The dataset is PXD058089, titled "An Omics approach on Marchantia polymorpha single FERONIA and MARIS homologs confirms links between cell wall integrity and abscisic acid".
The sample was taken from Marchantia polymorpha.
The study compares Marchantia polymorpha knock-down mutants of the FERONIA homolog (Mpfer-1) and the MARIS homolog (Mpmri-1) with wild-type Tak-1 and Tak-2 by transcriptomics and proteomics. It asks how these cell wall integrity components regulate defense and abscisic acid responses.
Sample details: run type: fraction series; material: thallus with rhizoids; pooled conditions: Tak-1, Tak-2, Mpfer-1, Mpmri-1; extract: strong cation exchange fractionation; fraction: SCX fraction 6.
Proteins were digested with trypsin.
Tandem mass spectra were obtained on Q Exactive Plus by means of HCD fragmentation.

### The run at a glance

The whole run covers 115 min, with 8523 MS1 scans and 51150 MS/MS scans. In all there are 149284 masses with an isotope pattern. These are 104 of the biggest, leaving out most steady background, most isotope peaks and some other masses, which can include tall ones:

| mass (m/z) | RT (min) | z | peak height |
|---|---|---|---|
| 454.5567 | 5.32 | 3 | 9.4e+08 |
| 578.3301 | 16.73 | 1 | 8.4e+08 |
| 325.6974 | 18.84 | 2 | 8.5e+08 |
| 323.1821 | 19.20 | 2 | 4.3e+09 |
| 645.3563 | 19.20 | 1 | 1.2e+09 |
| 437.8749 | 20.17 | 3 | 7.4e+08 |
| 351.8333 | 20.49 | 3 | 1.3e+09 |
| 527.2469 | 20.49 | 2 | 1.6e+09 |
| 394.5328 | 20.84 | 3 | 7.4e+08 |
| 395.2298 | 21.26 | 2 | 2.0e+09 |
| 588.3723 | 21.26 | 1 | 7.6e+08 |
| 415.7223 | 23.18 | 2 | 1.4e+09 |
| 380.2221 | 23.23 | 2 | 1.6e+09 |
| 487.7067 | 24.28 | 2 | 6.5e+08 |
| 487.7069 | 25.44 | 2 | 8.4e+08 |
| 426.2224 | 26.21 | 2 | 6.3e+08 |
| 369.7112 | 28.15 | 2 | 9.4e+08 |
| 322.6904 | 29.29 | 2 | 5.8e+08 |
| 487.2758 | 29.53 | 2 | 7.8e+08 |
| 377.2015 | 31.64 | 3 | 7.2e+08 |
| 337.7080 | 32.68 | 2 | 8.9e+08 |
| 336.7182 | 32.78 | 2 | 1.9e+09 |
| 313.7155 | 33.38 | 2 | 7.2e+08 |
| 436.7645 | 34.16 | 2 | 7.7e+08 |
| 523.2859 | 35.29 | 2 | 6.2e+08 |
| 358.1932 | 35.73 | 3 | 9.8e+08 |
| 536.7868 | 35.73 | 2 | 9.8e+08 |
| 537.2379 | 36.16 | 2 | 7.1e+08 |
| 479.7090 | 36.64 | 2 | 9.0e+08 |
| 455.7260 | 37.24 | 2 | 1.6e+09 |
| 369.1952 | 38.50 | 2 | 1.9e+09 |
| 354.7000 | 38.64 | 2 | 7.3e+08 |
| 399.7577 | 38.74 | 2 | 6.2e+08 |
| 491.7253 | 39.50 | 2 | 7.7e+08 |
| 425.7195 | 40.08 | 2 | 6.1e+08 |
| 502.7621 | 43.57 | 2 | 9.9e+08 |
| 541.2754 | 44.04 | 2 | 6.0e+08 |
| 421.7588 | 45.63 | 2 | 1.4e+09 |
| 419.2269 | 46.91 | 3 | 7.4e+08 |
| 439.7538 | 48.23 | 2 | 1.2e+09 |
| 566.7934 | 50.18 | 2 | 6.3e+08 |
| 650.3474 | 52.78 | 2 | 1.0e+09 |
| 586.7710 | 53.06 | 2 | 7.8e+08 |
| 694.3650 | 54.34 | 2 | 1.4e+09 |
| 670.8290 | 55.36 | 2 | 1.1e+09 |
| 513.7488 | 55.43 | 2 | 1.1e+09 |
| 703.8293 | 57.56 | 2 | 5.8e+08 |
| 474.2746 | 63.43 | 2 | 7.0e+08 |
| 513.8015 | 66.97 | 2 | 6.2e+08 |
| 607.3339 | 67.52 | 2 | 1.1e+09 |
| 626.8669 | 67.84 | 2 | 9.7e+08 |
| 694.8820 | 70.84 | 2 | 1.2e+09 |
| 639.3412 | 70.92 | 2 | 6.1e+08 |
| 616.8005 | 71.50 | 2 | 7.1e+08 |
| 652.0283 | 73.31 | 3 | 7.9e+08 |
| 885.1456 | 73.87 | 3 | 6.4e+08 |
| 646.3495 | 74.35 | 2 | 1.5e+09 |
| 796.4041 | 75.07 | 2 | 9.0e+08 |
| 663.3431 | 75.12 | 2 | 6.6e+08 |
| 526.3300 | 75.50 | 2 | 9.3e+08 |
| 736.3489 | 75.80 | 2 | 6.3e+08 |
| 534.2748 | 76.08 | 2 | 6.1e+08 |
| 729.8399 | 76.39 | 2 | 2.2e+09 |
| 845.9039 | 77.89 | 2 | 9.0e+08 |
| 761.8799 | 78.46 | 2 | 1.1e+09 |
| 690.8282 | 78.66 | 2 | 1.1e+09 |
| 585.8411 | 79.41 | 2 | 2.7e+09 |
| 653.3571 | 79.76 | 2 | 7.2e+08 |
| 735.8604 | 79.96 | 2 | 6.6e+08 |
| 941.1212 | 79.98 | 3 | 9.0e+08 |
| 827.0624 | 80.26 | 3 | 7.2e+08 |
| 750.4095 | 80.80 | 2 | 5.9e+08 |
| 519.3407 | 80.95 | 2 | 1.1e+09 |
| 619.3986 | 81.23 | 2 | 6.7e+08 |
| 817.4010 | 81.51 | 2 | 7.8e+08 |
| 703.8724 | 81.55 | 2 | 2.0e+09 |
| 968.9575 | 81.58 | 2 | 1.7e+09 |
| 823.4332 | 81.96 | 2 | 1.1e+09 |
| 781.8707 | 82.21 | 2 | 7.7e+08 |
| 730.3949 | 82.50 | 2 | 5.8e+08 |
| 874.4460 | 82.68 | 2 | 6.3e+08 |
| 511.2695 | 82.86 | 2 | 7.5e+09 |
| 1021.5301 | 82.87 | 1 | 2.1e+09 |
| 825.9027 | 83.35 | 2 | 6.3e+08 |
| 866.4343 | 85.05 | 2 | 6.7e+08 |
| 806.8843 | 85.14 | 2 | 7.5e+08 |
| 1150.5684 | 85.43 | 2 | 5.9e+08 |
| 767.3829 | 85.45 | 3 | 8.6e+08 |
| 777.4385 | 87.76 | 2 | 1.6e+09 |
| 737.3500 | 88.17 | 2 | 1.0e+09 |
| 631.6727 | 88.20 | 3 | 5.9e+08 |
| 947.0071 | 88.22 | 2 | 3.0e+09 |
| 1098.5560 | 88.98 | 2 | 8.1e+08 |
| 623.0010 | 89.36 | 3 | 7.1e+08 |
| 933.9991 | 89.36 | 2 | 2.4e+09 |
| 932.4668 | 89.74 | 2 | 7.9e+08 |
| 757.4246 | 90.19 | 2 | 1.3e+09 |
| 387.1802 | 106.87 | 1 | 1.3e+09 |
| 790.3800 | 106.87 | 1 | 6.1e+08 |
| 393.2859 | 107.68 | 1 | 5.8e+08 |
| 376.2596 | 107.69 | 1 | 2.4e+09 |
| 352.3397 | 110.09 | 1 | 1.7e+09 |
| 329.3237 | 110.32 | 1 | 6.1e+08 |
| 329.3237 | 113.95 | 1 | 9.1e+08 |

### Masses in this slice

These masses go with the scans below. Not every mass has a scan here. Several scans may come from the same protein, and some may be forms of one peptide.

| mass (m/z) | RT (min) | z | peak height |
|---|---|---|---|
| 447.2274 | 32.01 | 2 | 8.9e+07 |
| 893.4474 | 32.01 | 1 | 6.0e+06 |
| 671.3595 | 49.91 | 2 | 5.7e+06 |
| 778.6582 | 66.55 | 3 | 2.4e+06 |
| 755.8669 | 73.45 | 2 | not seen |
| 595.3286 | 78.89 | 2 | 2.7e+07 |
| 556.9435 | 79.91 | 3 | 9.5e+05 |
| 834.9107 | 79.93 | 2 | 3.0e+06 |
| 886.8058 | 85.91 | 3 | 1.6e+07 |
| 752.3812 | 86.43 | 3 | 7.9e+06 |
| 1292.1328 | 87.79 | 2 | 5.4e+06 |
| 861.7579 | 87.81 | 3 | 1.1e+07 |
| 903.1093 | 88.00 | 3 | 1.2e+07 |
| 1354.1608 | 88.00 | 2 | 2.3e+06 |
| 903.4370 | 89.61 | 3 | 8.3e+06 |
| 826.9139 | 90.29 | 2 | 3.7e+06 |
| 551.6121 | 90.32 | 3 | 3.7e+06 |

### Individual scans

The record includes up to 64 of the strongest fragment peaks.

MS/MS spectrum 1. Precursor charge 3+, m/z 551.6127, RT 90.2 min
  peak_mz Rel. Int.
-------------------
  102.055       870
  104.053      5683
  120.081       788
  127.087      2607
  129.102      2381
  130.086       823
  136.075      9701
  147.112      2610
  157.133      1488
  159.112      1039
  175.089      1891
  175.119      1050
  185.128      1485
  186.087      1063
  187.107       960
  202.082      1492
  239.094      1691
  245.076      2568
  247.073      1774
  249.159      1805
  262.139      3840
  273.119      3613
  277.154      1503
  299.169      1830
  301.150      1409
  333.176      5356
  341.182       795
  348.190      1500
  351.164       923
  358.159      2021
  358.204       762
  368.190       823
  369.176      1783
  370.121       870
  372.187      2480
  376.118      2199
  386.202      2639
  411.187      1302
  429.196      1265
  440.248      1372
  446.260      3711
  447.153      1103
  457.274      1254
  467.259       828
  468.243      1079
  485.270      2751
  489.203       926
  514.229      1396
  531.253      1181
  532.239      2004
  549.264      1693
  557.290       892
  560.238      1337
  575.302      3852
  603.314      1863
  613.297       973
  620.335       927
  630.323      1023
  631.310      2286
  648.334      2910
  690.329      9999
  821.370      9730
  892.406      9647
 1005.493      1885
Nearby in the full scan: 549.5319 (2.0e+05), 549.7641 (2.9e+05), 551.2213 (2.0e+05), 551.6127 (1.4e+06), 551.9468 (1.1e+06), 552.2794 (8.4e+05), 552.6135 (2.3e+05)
Assigned peaks: 102.055 is Imm-E; 104.053 is Imm-M; 129.102 is y1-H2O; 130.086 is y1-NH3; 136.075 is Imm-Y; 147.112 is y1; 157.133 is internal AL-CO; 159.112 is a2; 185.128 is internal AL; 186.087 is internal NA; 187.107 is b2; 202.082 is internal SN; 245.076 is internal DE; 247.073 is internal MD; 249.159 is internal LY-CO; 262.139 is y2; 273.119 is internal SNA; 277.154 is internal LY; 299.169 is internal NAL; 301.150 is b3; 333.176 is y3; 348.190 is internal ALY; 358.159 is internal DEL; 372.187 is b4; 376.118 is internal MDE; 386.202 is internal SNAL; 411.187 is y7++; 429.196 is internal DELA; 446.260 is y4; 447.153 is internal AMDE; 457.274 is a5; 467.259 is b5-H2O; 468.243 is b5-NH3; 485.270 is b5; 489.203 is internal MDEL; 557.290 is y5-H2O; 575.302 is y5; 620.335 is a6; 630.323 is b6-H2O; 631.310 is b6-NH3; 648.334 is b6; 690.329 is y6; 821.370 is y7; 892.406 is y8; 1005.493 is y9
What it could be:
- VSNALYLAMDELADK (99%)
From: assimilatory sulfite reductase (ferredoxin) (AXG93_2520s1130, A0A176W3K7)

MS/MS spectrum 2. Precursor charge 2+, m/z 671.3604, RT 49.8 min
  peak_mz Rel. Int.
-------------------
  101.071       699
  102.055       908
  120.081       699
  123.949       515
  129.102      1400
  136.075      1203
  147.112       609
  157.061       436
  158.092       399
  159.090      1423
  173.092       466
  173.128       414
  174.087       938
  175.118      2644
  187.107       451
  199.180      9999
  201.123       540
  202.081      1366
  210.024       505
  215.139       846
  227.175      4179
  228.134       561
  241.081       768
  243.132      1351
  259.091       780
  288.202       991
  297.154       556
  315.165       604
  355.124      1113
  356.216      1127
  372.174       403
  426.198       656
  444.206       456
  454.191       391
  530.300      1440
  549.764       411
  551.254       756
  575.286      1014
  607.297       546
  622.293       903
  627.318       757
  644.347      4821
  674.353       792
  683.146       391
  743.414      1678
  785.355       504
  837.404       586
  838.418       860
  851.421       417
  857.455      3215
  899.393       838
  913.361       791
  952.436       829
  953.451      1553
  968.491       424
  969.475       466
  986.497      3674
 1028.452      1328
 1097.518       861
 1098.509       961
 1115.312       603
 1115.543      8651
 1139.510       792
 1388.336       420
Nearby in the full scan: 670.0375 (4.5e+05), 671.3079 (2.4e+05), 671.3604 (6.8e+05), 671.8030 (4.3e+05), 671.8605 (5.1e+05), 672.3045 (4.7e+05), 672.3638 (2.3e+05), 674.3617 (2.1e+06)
Assigned peaks: 101.071 is Imm-Q; 102.055 is Imm-E; 158.092 is y1-NH3; 175.118 is y1; 199.180 is a2; 215.139 is internal IE-CO; 227.175 is b2; 241.081 is internal EE-H2O; 243.132 is internal IE; 259.091 is internal EE; 288.202 is y2; 356.216 is b3; 372.174 is internal IEE; 530.300 is y4; 549.764 is y9-NH3++; 627.318 is y5-NH3; 644.347 is y5; 743.414 is y6; 857.455 is y7; 968.491 is y8-H2O; 969.475 is y8-NH3; 986.497 is y8; 1098.509 is y9-NH3; 1115.543 is y9
What it could be:
- LIEENVNNQLR (99%)
From: Eukaryotic translation initiation factor 3 subunit L (AXG93_977s1240, A0A176WBG8)

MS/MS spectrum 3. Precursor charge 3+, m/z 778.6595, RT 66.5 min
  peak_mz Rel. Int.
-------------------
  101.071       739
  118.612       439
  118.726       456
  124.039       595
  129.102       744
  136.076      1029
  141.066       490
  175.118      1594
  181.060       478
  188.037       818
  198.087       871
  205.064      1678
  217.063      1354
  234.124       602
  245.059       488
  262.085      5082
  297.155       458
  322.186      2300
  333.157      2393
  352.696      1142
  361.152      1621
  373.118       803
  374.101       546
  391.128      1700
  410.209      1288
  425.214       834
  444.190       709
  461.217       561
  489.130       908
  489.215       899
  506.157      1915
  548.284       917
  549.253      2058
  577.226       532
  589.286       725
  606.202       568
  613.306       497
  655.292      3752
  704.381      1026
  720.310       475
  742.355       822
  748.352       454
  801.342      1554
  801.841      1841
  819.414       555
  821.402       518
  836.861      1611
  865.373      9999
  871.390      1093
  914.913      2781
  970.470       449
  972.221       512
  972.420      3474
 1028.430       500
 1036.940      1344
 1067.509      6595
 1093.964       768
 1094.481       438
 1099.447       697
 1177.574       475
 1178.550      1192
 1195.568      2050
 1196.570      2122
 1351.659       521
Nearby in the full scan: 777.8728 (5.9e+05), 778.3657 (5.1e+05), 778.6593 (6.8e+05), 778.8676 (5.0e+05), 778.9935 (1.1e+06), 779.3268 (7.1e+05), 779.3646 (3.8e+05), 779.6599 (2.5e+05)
Assigned peaks: 136.076 is Imm-Y; 175.118 is y1; 198.087 is b2-CH4SO; 245.059 is b2-NH3; 262.085 is b2; 322.186 is y2; 352.696 is y5++; 373.118 is b3-H2O; 374.101 is b3-NH3; 391.128 is b3; 410.209 is y6++; 489.130 is b4-NH3; 506.157 is b4; 548.284 is y4; 549.253 is y8++; 606.202 is internal PDYDD; 655.292 is y10++; 704.381 is y5; 801.342 is y12++; 801.841 is y12++ isotope; 819.414 is y6; 836.861 is y13++; 865.373 is y14++; 914.913 is y15++; 972.420 is y16++; 1028.430 is y17-NH3++; 1036.940 is y17++; 1093.964 is y18++
What it could be:
- M[+15.9949]NEDVGAYEPDYDDRPEFR (99%)
From: Eukaryotic translation initiation factor 3 subunit L (AXG93_977s1240, A0A176WBG8)

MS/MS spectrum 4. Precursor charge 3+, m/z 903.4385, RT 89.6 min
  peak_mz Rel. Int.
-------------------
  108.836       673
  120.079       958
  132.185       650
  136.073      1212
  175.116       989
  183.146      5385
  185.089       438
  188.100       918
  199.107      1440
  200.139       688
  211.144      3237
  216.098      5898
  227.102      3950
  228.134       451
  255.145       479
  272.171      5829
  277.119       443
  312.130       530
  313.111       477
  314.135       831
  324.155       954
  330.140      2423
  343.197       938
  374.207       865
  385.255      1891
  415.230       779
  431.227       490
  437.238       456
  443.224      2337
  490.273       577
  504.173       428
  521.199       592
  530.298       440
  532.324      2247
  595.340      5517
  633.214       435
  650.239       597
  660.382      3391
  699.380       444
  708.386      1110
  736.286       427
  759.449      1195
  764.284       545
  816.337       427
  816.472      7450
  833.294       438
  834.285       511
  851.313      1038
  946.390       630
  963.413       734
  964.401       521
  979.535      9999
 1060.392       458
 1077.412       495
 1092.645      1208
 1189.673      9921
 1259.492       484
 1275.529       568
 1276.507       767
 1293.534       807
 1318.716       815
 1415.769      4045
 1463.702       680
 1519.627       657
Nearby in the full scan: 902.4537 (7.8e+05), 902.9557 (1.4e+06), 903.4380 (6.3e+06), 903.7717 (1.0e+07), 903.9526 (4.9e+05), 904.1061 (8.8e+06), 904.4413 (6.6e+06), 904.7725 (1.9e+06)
Assigned peaks: 120.079 is Imm-F; 136.073 is Imm-Y; 175.116 is y1; 188.100 is a2; 199.107 is internal PE-CO; 200.139 is internal NI-CO; 211.144 is internal PI; 216.098 is b2; 227.102 is internal PE; 228.134 is internal NI; 255.145 is y2-NH3; 272.171 is y2; 277.119 is internal FE; 312.130 is b3-H2O; 313.111 is b3-NH3; 314.135 is internal SPE; 324.155 is internal PEP; 330.140 is b3; 374.207 is internal PIY; 385.255 is y3; 415.230 is a4; 431.227 is internal PIYG; 437.238 is internal PEPI; 443.224 is b4; 490.273 is y8++; 530.298 is internal PIYGV; 532.324 is y4; 595.340 is y10++; 660.382 is y5; 699.380 is y12-H2O++; 708.386 is y12++; 759.449 is y6; 816.472 is y7; 946.390 is b9-NH3; 963.413 is b9; 979.535 is y8; 1189.673 is y10; 1275.529 is b12-H2O; 1276.507 is b12-NH3; 1293.534 is b12; 1318.716 is y11; 1415.769 is y12; 1519.627 is b14
What it could be:
- NTNIN[+0.9840]GSNFENSPEPIYGVQFLPR (80%)
- NTNINGSN[+0.9840]FENSPEPIYGVQFLPR (15%)
From: assimilatory sulfite reductase (ferredoxin) (AXG93_2520s1130, A0A176W3K7)

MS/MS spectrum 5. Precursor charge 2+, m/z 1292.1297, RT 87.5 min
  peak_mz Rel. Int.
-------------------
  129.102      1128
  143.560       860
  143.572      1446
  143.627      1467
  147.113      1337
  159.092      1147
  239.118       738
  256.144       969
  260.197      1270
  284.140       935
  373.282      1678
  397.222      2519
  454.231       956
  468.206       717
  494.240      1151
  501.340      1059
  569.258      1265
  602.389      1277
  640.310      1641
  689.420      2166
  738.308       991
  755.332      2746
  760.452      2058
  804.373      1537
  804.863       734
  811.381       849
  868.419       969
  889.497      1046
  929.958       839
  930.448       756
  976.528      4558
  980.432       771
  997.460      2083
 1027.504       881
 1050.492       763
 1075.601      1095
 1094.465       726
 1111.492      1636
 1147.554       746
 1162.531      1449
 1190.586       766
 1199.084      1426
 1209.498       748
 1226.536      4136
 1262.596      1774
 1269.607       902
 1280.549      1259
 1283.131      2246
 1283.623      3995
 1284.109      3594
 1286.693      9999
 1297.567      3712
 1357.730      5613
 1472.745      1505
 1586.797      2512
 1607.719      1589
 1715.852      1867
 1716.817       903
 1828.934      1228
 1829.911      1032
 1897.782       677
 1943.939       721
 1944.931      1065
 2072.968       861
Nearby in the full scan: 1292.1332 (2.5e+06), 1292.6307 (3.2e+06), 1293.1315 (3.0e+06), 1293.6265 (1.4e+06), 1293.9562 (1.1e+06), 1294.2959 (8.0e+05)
Assigned peaks: 129.102 is y1-H2O; 147.113 is y1; 159.092 is Imm-W; 256.144 is a2; 260.197 is y2; 284.140 is b2; 373.282 is y3; 397.222 is b3; 454.231 is internal PLNE; 494.240 is b4-NH3; 501.340 is y4; 569.258 is internal PLNED; 602.389 is y5; 640.310 is b5; 689.420 is y6; 738.308 is b6-NH3; 755.332 is b6; 760.452 is y7; 868.419 is b7; 889.497 is y8; 976.528 is y9; 980.432 is b8-NH3; 997.460 is b8; 1075.601 is y10; 1094.465 is b9-NH3; 1111.492 is b9; 1190.586 is y22-NH3++; 1199.084 is y22++; 1209.498 is b10-NH3; 1226.536 is b10; 1280.549 is b11-NH3; 1283.131 is precursor-H2O++; 1283.623 is precursor-NH3++; 1286.693 is y12; 1297.567 is b11; 1357.730 is y13; 1472.745 is y14; 1586.797 is y15; 1607.719 is b14; 1715.852 is y16; 1828.934 is y17; 1943.939 is y18; 1944.931 is y18 isotope; 2072.968 is y19
What it could be:
- WPLNEDLENDAPNVSEASTQLIK (99%)
From: assimilatory sulfite reductase (ferredoxin) (AXG93_2520s1130, A0A176W3K7)

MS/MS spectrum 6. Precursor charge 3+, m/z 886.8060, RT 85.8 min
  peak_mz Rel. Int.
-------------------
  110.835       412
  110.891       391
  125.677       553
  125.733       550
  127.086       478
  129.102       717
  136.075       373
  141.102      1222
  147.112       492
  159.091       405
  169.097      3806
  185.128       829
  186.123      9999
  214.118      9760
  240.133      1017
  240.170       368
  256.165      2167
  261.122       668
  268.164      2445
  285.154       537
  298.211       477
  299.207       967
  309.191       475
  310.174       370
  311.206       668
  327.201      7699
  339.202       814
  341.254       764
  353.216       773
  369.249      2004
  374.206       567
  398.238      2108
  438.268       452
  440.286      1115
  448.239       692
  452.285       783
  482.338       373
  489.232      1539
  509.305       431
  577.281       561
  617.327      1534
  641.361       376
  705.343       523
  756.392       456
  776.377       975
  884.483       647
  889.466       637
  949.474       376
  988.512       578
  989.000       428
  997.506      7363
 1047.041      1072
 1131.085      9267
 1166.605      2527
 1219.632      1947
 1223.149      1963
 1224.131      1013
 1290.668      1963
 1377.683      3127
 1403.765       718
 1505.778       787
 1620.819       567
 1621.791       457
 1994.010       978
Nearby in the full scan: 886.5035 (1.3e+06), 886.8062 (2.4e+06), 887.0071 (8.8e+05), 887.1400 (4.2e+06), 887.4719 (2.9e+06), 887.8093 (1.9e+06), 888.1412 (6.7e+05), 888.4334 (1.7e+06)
Assigned peaks: 129.102 is y1-H2O; 136.075 is Imm-Y; 141.102 is internal AP-CO; 147.112 is y1; 169.097 is internal AP; 185.128 is internal LA; 186.123 is a2; 214.118 is b2; 240.133 is internal APA; 261.122 is internal PY; 268.164 is internal PAV; 299.207 is a3; 309.191 is b3-H2O; 310.174 is b3-NH3; 327.201 is b3; 339.202 is internal APAV; 353.216 is internal LAPA; 374.206 is internal PYL; 398.238 is b4; 448.239 is y4; 489.232 is internal PYLD; 577.281 is y5; 617.327 is internal PYLDK; 641.361 is b12++; 705.343 is y6; 776.377 is y7; 889.466 is y8; 989.000 is y17-NH3++; 997.506 is y17++; 1047.041 is y18++; 1131.085 is y20++; 1166.605 is y21++; 1223.149 is y22++; 1377.683 is y12; 1505.778 is y13; 1620.819 is y14; 1994.010 is y17
What it could be:
- NVLAPAVPYLDKPEYVIAQETAEK (99%)
From: assimilatory sulfite reductase (ferredoxin) (AXG93_2520s1130, A0A176W3K7)

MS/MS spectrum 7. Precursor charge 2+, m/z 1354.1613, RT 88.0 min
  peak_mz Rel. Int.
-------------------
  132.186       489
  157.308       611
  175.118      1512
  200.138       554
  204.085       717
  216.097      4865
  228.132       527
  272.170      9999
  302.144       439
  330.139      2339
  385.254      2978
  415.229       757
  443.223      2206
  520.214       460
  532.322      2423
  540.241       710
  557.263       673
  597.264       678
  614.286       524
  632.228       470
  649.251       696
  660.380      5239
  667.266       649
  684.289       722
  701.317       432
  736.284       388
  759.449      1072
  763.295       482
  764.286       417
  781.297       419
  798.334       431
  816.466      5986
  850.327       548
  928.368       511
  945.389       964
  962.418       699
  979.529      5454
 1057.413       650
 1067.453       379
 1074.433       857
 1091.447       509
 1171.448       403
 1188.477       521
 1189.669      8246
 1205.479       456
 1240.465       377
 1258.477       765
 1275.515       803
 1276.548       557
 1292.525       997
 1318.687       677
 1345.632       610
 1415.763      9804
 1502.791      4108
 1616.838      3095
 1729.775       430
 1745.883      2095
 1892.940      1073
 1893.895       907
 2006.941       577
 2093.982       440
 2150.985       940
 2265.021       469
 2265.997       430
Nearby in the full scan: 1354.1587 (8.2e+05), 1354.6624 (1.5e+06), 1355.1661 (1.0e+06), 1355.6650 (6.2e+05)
Assigned peaks: 175.118 is y1; 200.138 is internal NI-CO; 216.097 is b2; 228.132 is internal NI; 272.170 is y2; 302.144 is a3; 330.139 is b3; 385.254 is y3; 415.229 is a4; 443.223 is b4; 532.322 is y4; 540.241 is b5-NH3; 557.263 is b5; 597.264 is b6-NH3; 614.286 is b6; 660.380 is y5; 684.289 is b7-NH3; 701.317 is b7; 759.449 is y6; 798.334 is b8-NH3; 816.466 is y7; 962.418 is b9; 979.529 is y8; 1074.433 is b10-NH3; 1188.477 is b11-NH3; 1189.669 is y10; 1275.515 is b12-NH3; 1345.632 is precursor-NH3++; 1415.763 is y12; 1502.791 is y13; 1616.838 is y14; 1745.883 is y15; 1892.940 is y16
What it could be:
- NTNINGSNFENSPEPIYGVQFLPR (99%)
From: assimilatory sulfite reductase (ferredoxin) (AXG93_2520s1130, A0A176W3K7)

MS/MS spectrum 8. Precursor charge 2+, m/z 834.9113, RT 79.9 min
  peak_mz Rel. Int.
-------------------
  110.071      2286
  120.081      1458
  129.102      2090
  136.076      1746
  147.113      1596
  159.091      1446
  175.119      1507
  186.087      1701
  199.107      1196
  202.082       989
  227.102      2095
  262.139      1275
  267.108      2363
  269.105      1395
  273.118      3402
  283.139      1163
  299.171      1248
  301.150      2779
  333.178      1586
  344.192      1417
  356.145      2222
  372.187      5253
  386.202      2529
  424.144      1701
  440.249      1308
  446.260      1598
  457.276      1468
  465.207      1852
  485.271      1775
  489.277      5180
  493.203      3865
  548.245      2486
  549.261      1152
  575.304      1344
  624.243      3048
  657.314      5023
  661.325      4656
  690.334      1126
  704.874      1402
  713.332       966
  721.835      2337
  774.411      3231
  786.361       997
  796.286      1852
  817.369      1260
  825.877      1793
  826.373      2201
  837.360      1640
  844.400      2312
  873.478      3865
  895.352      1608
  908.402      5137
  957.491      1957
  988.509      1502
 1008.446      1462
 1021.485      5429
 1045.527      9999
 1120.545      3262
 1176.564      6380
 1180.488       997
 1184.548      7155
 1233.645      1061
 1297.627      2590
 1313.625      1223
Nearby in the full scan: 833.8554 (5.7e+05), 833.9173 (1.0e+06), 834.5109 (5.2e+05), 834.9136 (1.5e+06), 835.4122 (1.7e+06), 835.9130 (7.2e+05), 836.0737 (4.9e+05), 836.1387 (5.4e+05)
Compared with scan 1, this peptide measures about 15.99 Da heavier. Shared peaks include that scan's b4, b5, y1, y2, y3, y4, y5 and y6. Shifted by that mass: that scan's y7 to 837.360, y8 to 908.402, y9 to 1021.485.
Assigned peaks: 129.102 is y1-H2O; 136.076 is Imm-Y; 147.113 is y1; 262.139 is y2; 273.118 is internal SNA; 283.139 is b3-H2O; 299.171 is internal NAL; 301.150 is b3; 333.178 is y3; 344.192 is a4; 372.187 is b4; 386.202 is internal SNAL; 446.260 is y4; 457.276 is a5; 485.271 is b5; 575.304 is y5; 690.334 is y6; 837.360 is y7; 844.400 is y8-CH4SO; 908.402 is y8; 957.491 is y9-CH4SO; 1021.485 is y9; 1120.545 is y10-CH4SO; 1184.548 is y10; 1297.627 is y11
What it could be:
- VSNALYLAM[+15.9949]DELADK (99%)
From: assimilatory sulfite reductase (ferredoxin) (AXG93_2520s1130, A0A176W3K7)

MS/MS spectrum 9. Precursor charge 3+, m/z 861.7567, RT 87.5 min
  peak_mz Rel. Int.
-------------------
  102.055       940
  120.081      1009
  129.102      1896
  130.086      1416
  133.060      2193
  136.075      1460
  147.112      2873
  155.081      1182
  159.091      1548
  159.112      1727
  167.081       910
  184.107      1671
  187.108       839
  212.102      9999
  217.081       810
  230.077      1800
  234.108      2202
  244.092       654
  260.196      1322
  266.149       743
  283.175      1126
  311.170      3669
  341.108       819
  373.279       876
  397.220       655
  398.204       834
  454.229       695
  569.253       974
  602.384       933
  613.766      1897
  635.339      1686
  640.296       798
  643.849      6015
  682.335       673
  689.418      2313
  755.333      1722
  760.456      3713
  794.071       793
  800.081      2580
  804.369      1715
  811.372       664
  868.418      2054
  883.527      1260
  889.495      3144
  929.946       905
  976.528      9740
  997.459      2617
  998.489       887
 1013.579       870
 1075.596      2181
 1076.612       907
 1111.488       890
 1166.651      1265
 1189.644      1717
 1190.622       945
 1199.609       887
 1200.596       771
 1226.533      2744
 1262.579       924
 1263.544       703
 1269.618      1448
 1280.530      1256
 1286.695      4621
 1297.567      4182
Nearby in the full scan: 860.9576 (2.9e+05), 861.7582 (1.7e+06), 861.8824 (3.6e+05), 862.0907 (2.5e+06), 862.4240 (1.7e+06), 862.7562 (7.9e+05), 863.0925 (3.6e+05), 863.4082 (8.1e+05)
The same neutral mass as scan 5, at another charge and at about the same time. Recurring here: that scan's y3, y5, y6, y7, y8, y9, y10 and y12.
Assigned peaks: 102.055 is Imm-E; 129.102 is y1-H2O; 130.086 is y1-NH3; 147.112 is y1; 159.091 is Imm-W; 159.112 is internal VS-CO; 184.107 is internal PN-CO; 187.108 is internal VS; 212.102 is internal PN; 217.081 is internal SE; 230.077 is internal ND; 244.092 is internal NE; 260.196 is y2; 311.170 is internal PNV; 373.279 is y3; 397.220 is b3; 398.204 is internal PNVS; 454.229 is internal PLNE; 569.253 is internal PLNED; 602.384 is y5; 635.339 is y12-NH3++; 643.849 is y12++; 682.335 is internal PLNEDL; 689.418 is y6; 755.333 is b6; 760.456 is y7; 868.418 is b7; 889.495 is y8; 976.528 is y9; 997.459 is b8; 1075.596 is y10; 1189.644 is y11; 1226.533 is b10; 1280.530 is b11-NH3; 1286.695 is y12; 1297.567 is b11
What it could be:
- WPLNEDLENDAPNVSEASTQLIK (95%)
From: assimilatory sulfite reductase (ferredoxin) (AXG93_2520s1130, A0A176W3K7)

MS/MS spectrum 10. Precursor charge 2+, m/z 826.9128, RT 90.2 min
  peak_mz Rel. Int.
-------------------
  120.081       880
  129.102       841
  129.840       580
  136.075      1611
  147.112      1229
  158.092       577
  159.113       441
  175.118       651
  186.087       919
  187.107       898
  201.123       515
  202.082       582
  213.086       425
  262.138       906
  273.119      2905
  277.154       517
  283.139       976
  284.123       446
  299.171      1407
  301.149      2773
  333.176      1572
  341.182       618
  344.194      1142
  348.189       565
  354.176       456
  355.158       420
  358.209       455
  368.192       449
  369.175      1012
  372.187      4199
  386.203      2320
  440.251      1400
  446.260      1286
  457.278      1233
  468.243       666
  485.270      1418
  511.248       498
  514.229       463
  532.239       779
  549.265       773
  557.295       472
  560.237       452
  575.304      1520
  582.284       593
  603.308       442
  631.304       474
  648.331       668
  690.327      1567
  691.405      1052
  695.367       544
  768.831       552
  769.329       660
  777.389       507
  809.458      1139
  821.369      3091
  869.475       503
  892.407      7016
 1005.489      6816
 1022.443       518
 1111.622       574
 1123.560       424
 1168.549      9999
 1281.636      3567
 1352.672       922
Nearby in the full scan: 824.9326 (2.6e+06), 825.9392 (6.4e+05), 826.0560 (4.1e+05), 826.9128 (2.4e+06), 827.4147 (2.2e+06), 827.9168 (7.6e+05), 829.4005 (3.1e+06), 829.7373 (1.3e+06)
The same neutral mass as scan 1, at another charge and at about the same time. Recurring here: scan 1's y2, y3, y4, y5, y6, y7, y8 and y9.
Assigned peaks: 129.102 is y1-H2O; 136.075 is Imm-Y; 147.112 is y1; 158.092 is internal NA-CO; 159.113 is a2; 186.087 is internal NA; 187.107 is b2; 202.082 is internal SN; 262.138 is y2; 273.119 is internal SNA; 277.154 is internal LY; 283.139 is b3-H2O; 284.123 is b3-NH3; 299.171 is internal NAL; 301.149 is b3; 333.176 is y3; 344.194 is a4; 348.189 is internal ALY; 354.176 is b4-H2O; 355.158 is b4-NH3; 372.187 is b4; 386.203 is internal SNAL; 446.260 is y4; 457.278 is a5; 468.243 is b5-NH3; 485.270 is b5; 557.295 is y5-H2O; 575.304 is y5; 631.304 is b6-NH3; 648.331 is b6; 690.327 is y6; 821.369 is y7; 892.407 is y8; 1005.489 is y9; 1168.549 is y10; 1281.636 is y11; 1352.672 is y12
What it could be:
- VSNALYLAMDELADK (99%)
From: assimilatory sulfite reductase (ferredoxin) (AXG93_2520s1130, A0A176W3K7)

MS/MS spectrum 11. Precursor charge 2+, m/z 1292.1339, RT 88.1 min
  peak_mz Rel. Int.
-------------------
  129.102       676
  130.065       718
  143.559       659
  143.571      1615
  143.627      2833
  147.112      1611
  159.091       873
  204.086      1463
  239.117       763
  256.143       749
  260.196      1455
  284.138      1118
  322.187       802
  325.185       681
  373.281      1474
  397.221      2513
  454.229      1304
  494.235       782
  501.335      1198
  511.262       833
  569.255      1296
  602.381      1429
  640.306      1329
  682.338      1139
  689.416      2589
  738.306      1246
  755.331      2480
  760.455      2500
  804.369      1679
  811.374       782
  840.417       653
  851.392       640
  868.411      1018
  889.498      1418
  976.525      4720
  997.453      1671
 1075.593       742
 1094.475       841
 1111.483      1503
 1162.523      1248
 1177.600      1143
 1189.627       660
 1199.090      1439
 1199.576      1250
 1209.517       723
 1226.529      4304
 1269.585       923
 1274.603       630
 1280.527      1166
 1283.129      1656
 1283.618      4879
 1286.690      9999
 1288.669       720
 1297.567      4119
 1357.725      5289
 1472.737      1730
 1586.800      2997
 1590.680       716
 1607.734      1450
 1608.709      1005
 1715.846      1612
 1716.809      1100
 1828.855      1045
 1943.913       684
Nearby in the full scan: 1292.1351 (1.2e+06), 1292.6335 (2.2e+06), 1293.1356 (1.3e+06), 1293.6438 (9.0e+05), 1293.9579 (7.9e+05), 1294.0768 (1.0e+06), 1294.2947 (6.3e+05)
Same neutral mass as scan 9, in a different charge state. The peaks in common include scan 9's y5, y6, y7, y8, y9, y10, y11 and y12.
Assigned peaks: 129.102 is y1-H2O; 147.112 is y1; 159.091 is Imm-W; 256.143 is a2; 260.196 is y2; 284.138 is b2; 325.185 is internal PLN; 373.281 is y3; 397.221 is b3; 454.229 is internal PLNE; 494.235 is b4-NH3; 501.335 is y4; 511.262 is b4; 569.255 is internal PLNED; 602.381 is y5; 640.306 is b5; 682.338 is internal PLNEDL; 689.416 is y6; 738.306 is b6-NH3; 755.331 is b6; 760.455 is y7; 840.417 is a7; 851.392 is b7-NH3; 868.411 is b7; 889.498 is y8; 976.525 is y9; 997.453 is b8; 1075.593 is y10; 1094.475 is b9-NH3; 1189.627 is y11; 1199.090 is y22++; 1209.517 is b10-NH3; 1226.529 is b10; 1280.527 is b11-NH3; 1283.129 is precursor-H2O++; 1283.618 is precursor-NH3++; 1286.690 is y12; 1297.567 is b11; 1357.725 is y13; 1472.737 is y14; 1586.800 is y15; 1590.680 is b14-NH3; 1607.734 is b14; 1715.846 is y16
What it could be:
- WPLNEDLENDAPNVSEASTQLIK (99%)
From: assimilatory sulfite reductase (ferredoxin) (AXG93_2520s1130, A0A176W3K7)

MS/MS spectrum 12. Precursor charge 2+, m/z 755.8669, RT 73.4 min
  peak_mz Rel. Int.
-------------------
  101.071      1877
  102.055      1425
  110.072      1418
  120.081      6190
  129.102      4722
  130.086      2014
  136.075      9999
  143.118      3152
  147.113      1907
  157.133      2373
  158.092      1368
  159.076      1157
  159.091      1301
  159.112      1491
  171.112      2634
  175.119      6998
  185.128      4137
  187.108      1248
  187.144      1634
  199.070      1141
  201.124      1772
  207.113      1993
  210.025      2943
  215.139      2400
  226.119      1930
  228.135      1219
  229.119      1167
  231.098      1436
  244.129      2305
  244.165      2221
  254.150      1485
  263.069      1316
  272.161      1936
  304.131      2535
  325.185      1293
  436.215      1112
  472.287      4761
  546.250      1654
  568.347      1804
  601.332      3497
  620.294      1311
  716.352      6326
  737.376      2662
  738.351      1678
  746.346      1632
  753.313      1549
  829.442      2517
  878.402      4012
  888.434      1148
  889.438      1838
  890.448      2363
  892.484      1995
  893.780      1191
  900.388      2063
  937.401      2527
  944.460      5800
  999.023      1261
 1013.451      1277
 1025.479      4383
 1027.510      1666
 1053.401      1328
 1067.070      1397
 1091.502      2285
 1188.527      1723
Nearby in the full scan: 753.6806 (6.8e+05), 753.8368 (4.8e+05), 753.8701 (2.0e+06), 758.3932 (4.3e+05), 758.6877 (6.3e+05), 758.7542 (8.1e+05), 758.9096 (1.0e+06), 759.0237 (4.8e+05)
Assigned peaks: 102.055 is Imm-E; 120.081 is Imm-F; 157.133 is a2; 158.092 is y1-NH3; 175.119 is y1; 185.128 is b2; 244.165 is a3; 254.150 is b3-H2O; 272.161 is b3; 472.287 is y4; 546.250 is y9++; 601.332 is y5; 716.352 is y6; 829.442 is y7; 944.460 is y8; 1027.510 is y9-CH4SO; 1091.502 is y9
What it could be:
- LASFM[+15.9949]DIDEPTVR at M+1 (99%)
From: Eukaryotic translation initiation factor 3 subunit L (AXG93_977s1240, A0A176WBG8)

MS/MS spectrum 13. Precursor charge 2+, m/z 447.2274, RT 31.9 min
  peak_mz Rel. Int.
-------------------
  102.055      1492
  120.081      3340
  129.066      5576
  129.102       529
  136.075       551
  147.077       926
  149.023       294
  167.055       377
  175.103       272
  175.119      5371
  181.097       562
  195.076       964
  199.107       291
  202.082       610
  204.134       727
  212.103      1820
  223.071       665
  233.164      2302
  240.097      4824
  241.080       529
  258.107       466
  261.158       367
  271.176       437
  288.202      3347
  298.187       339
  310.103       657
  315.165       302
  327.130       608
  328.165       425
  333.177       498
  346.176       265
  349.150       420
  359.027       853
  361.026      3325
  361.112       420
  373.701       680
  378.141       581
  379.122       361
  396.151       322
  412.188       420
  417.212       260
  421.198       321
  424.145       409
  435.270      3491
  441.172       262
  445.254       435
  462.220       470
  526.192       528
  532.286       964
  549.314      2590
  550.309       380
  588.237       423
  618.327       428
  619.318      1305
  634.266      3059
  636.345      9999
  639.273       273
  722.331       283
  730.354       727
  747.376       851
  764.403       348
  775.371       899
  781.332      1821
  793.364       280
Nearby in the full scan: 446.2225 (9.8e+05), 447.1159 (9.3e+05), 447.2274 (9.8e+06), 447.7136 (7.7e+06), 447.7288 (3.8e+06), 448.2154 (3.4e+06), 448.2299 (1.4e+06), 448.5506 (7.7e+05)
Assigned peaks: 102.055 is a1; 120.081 is Imm-F; 175.119 is y1; 202.082 is internal SN; 240.097 is b2-H2O; 241.080 is b2-NH3; 258.107 is b2; 271.176 is y2-NH3; 288.202 is y2; 327.130 is b3-H2O; 349.150 is internal SNF; 373.701 is y6-H2O++; 435.270 is y3; 441.172 is b4-H2O; 532.286 is y4-NH3; 549.314 is y4; 588.237 is b5-H2O; 619.318 is y5-NH3; 636.345 is y5; 747.376 is y6-NH3; 764.403 is y6
What it could be:
- EQSNFLR (99%)
From: assimilatory sulfite reductase (ferredoxin) (AXG93_2520s1130, A0A176W3K7)
Likely co-fragmented peptide: LFGDEEGK (2+), giving 204.134 is y2; 261.158 is b2; 333.177 is y3; 462.220 is y4; 634.266 is y6; 781.332 is y7

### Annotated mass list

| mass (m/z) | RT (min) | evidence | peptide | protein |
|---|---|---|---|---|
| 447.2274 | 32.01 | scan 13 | EQSNFLR | assimilatory sulfite reductase (ferredoxin) (A0A176W3K7) |
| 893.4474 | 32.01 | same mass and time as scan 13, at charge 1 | EQSNFLR | assimilatory sulfite reductase (ferredoxin) (A0A176W3K7) |
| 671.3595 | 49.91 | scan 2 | LIEENVNNQLR | Eukaryotic translation initiation factor 3 subunit L (A0A176WBG8) |
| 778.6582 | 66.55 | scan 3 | M[+15.9949]NEDVGAYEPDYDDRPEFR | Eukaryotic translation initiation factor 3 subunit L (A0A176WBG8) |
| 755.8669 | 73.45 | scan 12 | LASFM[+15.9949]DIDEPTVR at M+1 | Eukaryotic translation initiation factor 3 subunit L (A0A176WBG8) |
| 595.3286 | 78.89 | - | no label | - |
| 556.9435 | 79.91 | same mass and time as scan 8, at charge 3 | VSNALYLAM[+15.9949]DELADK | assimilatory sulfite reductase (ferredoxin) (A0A176W3K7) |
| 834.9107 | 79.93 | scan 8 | VSNALYLAM[+15.9949]DELADK | assimilatory sulfite reductase (ferredoxin) (A0A176W3K7) |
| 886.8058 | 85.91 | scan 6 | NVLAPAVPYLDKPEYVIAQETAEK | assimilatory sulfite reductase (ferredoxin) (A0A176W3K7) |
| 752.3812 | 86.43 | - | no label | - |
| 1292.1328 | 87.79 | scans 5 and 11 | WPLNEDLENDAPNVSEASTQLIK | assimilatory sulfite reductase (ferredoxin) (A0A176W3K7) |
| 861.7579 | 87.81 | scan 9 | WPLNEDLENDAPNVSEASTQLIK | assimilatory sulfite reductase (ferredoxin) (A0A176W3K7) |
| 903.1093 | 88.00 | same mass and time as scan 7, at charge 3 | NTNINGSNFENSPEPIYGVQFLPR | assimilatory sulfite reductase (ferredoxin) (A0A176W3K7) |
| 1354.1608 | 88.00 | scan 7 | NTNINGSNFENSPEPIYGVQFLPR | assimilatory sulfite reductase (ferredoxin) (A0A176W3K7) |
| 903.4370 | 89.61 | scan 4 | NTNIN[+0.9840]GSNFENSPEPIYGVQFLPR (site uncertain) | assimilatory sulfite reductase (ferredoxin) (A0A176W3K7) |
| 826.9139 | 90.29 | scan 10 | VSNALYLAMDELADK | assimilatory sulfite reductase (ferredoxin) (A0A176W3K7) |
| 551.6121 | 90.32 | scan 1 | VSNALYLAMDELADK | assimilatory sulfite reductase (ferredoxin) (A0A176W3K7) |

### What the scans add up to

- Scans 1, 4, 5, 6, 7, 8, 9, 10, 11 and 13: 5 peptides of assimilatory sulfite reductase (ferredoxin) (AXG93_2520s1130, A0A176W3K7). These scans cover residues 193-222, 253-267, 315-338 and 373-396 of its 804 residues.
- Scans 2, 3 and 12: 3 peptides of Eukaryotic translation initiation factor 3 subunit L (AXG93_977s1240, A0A176WBG8). These scans cover residues 26-44, 376-386 and 470-482 of its 551 residues.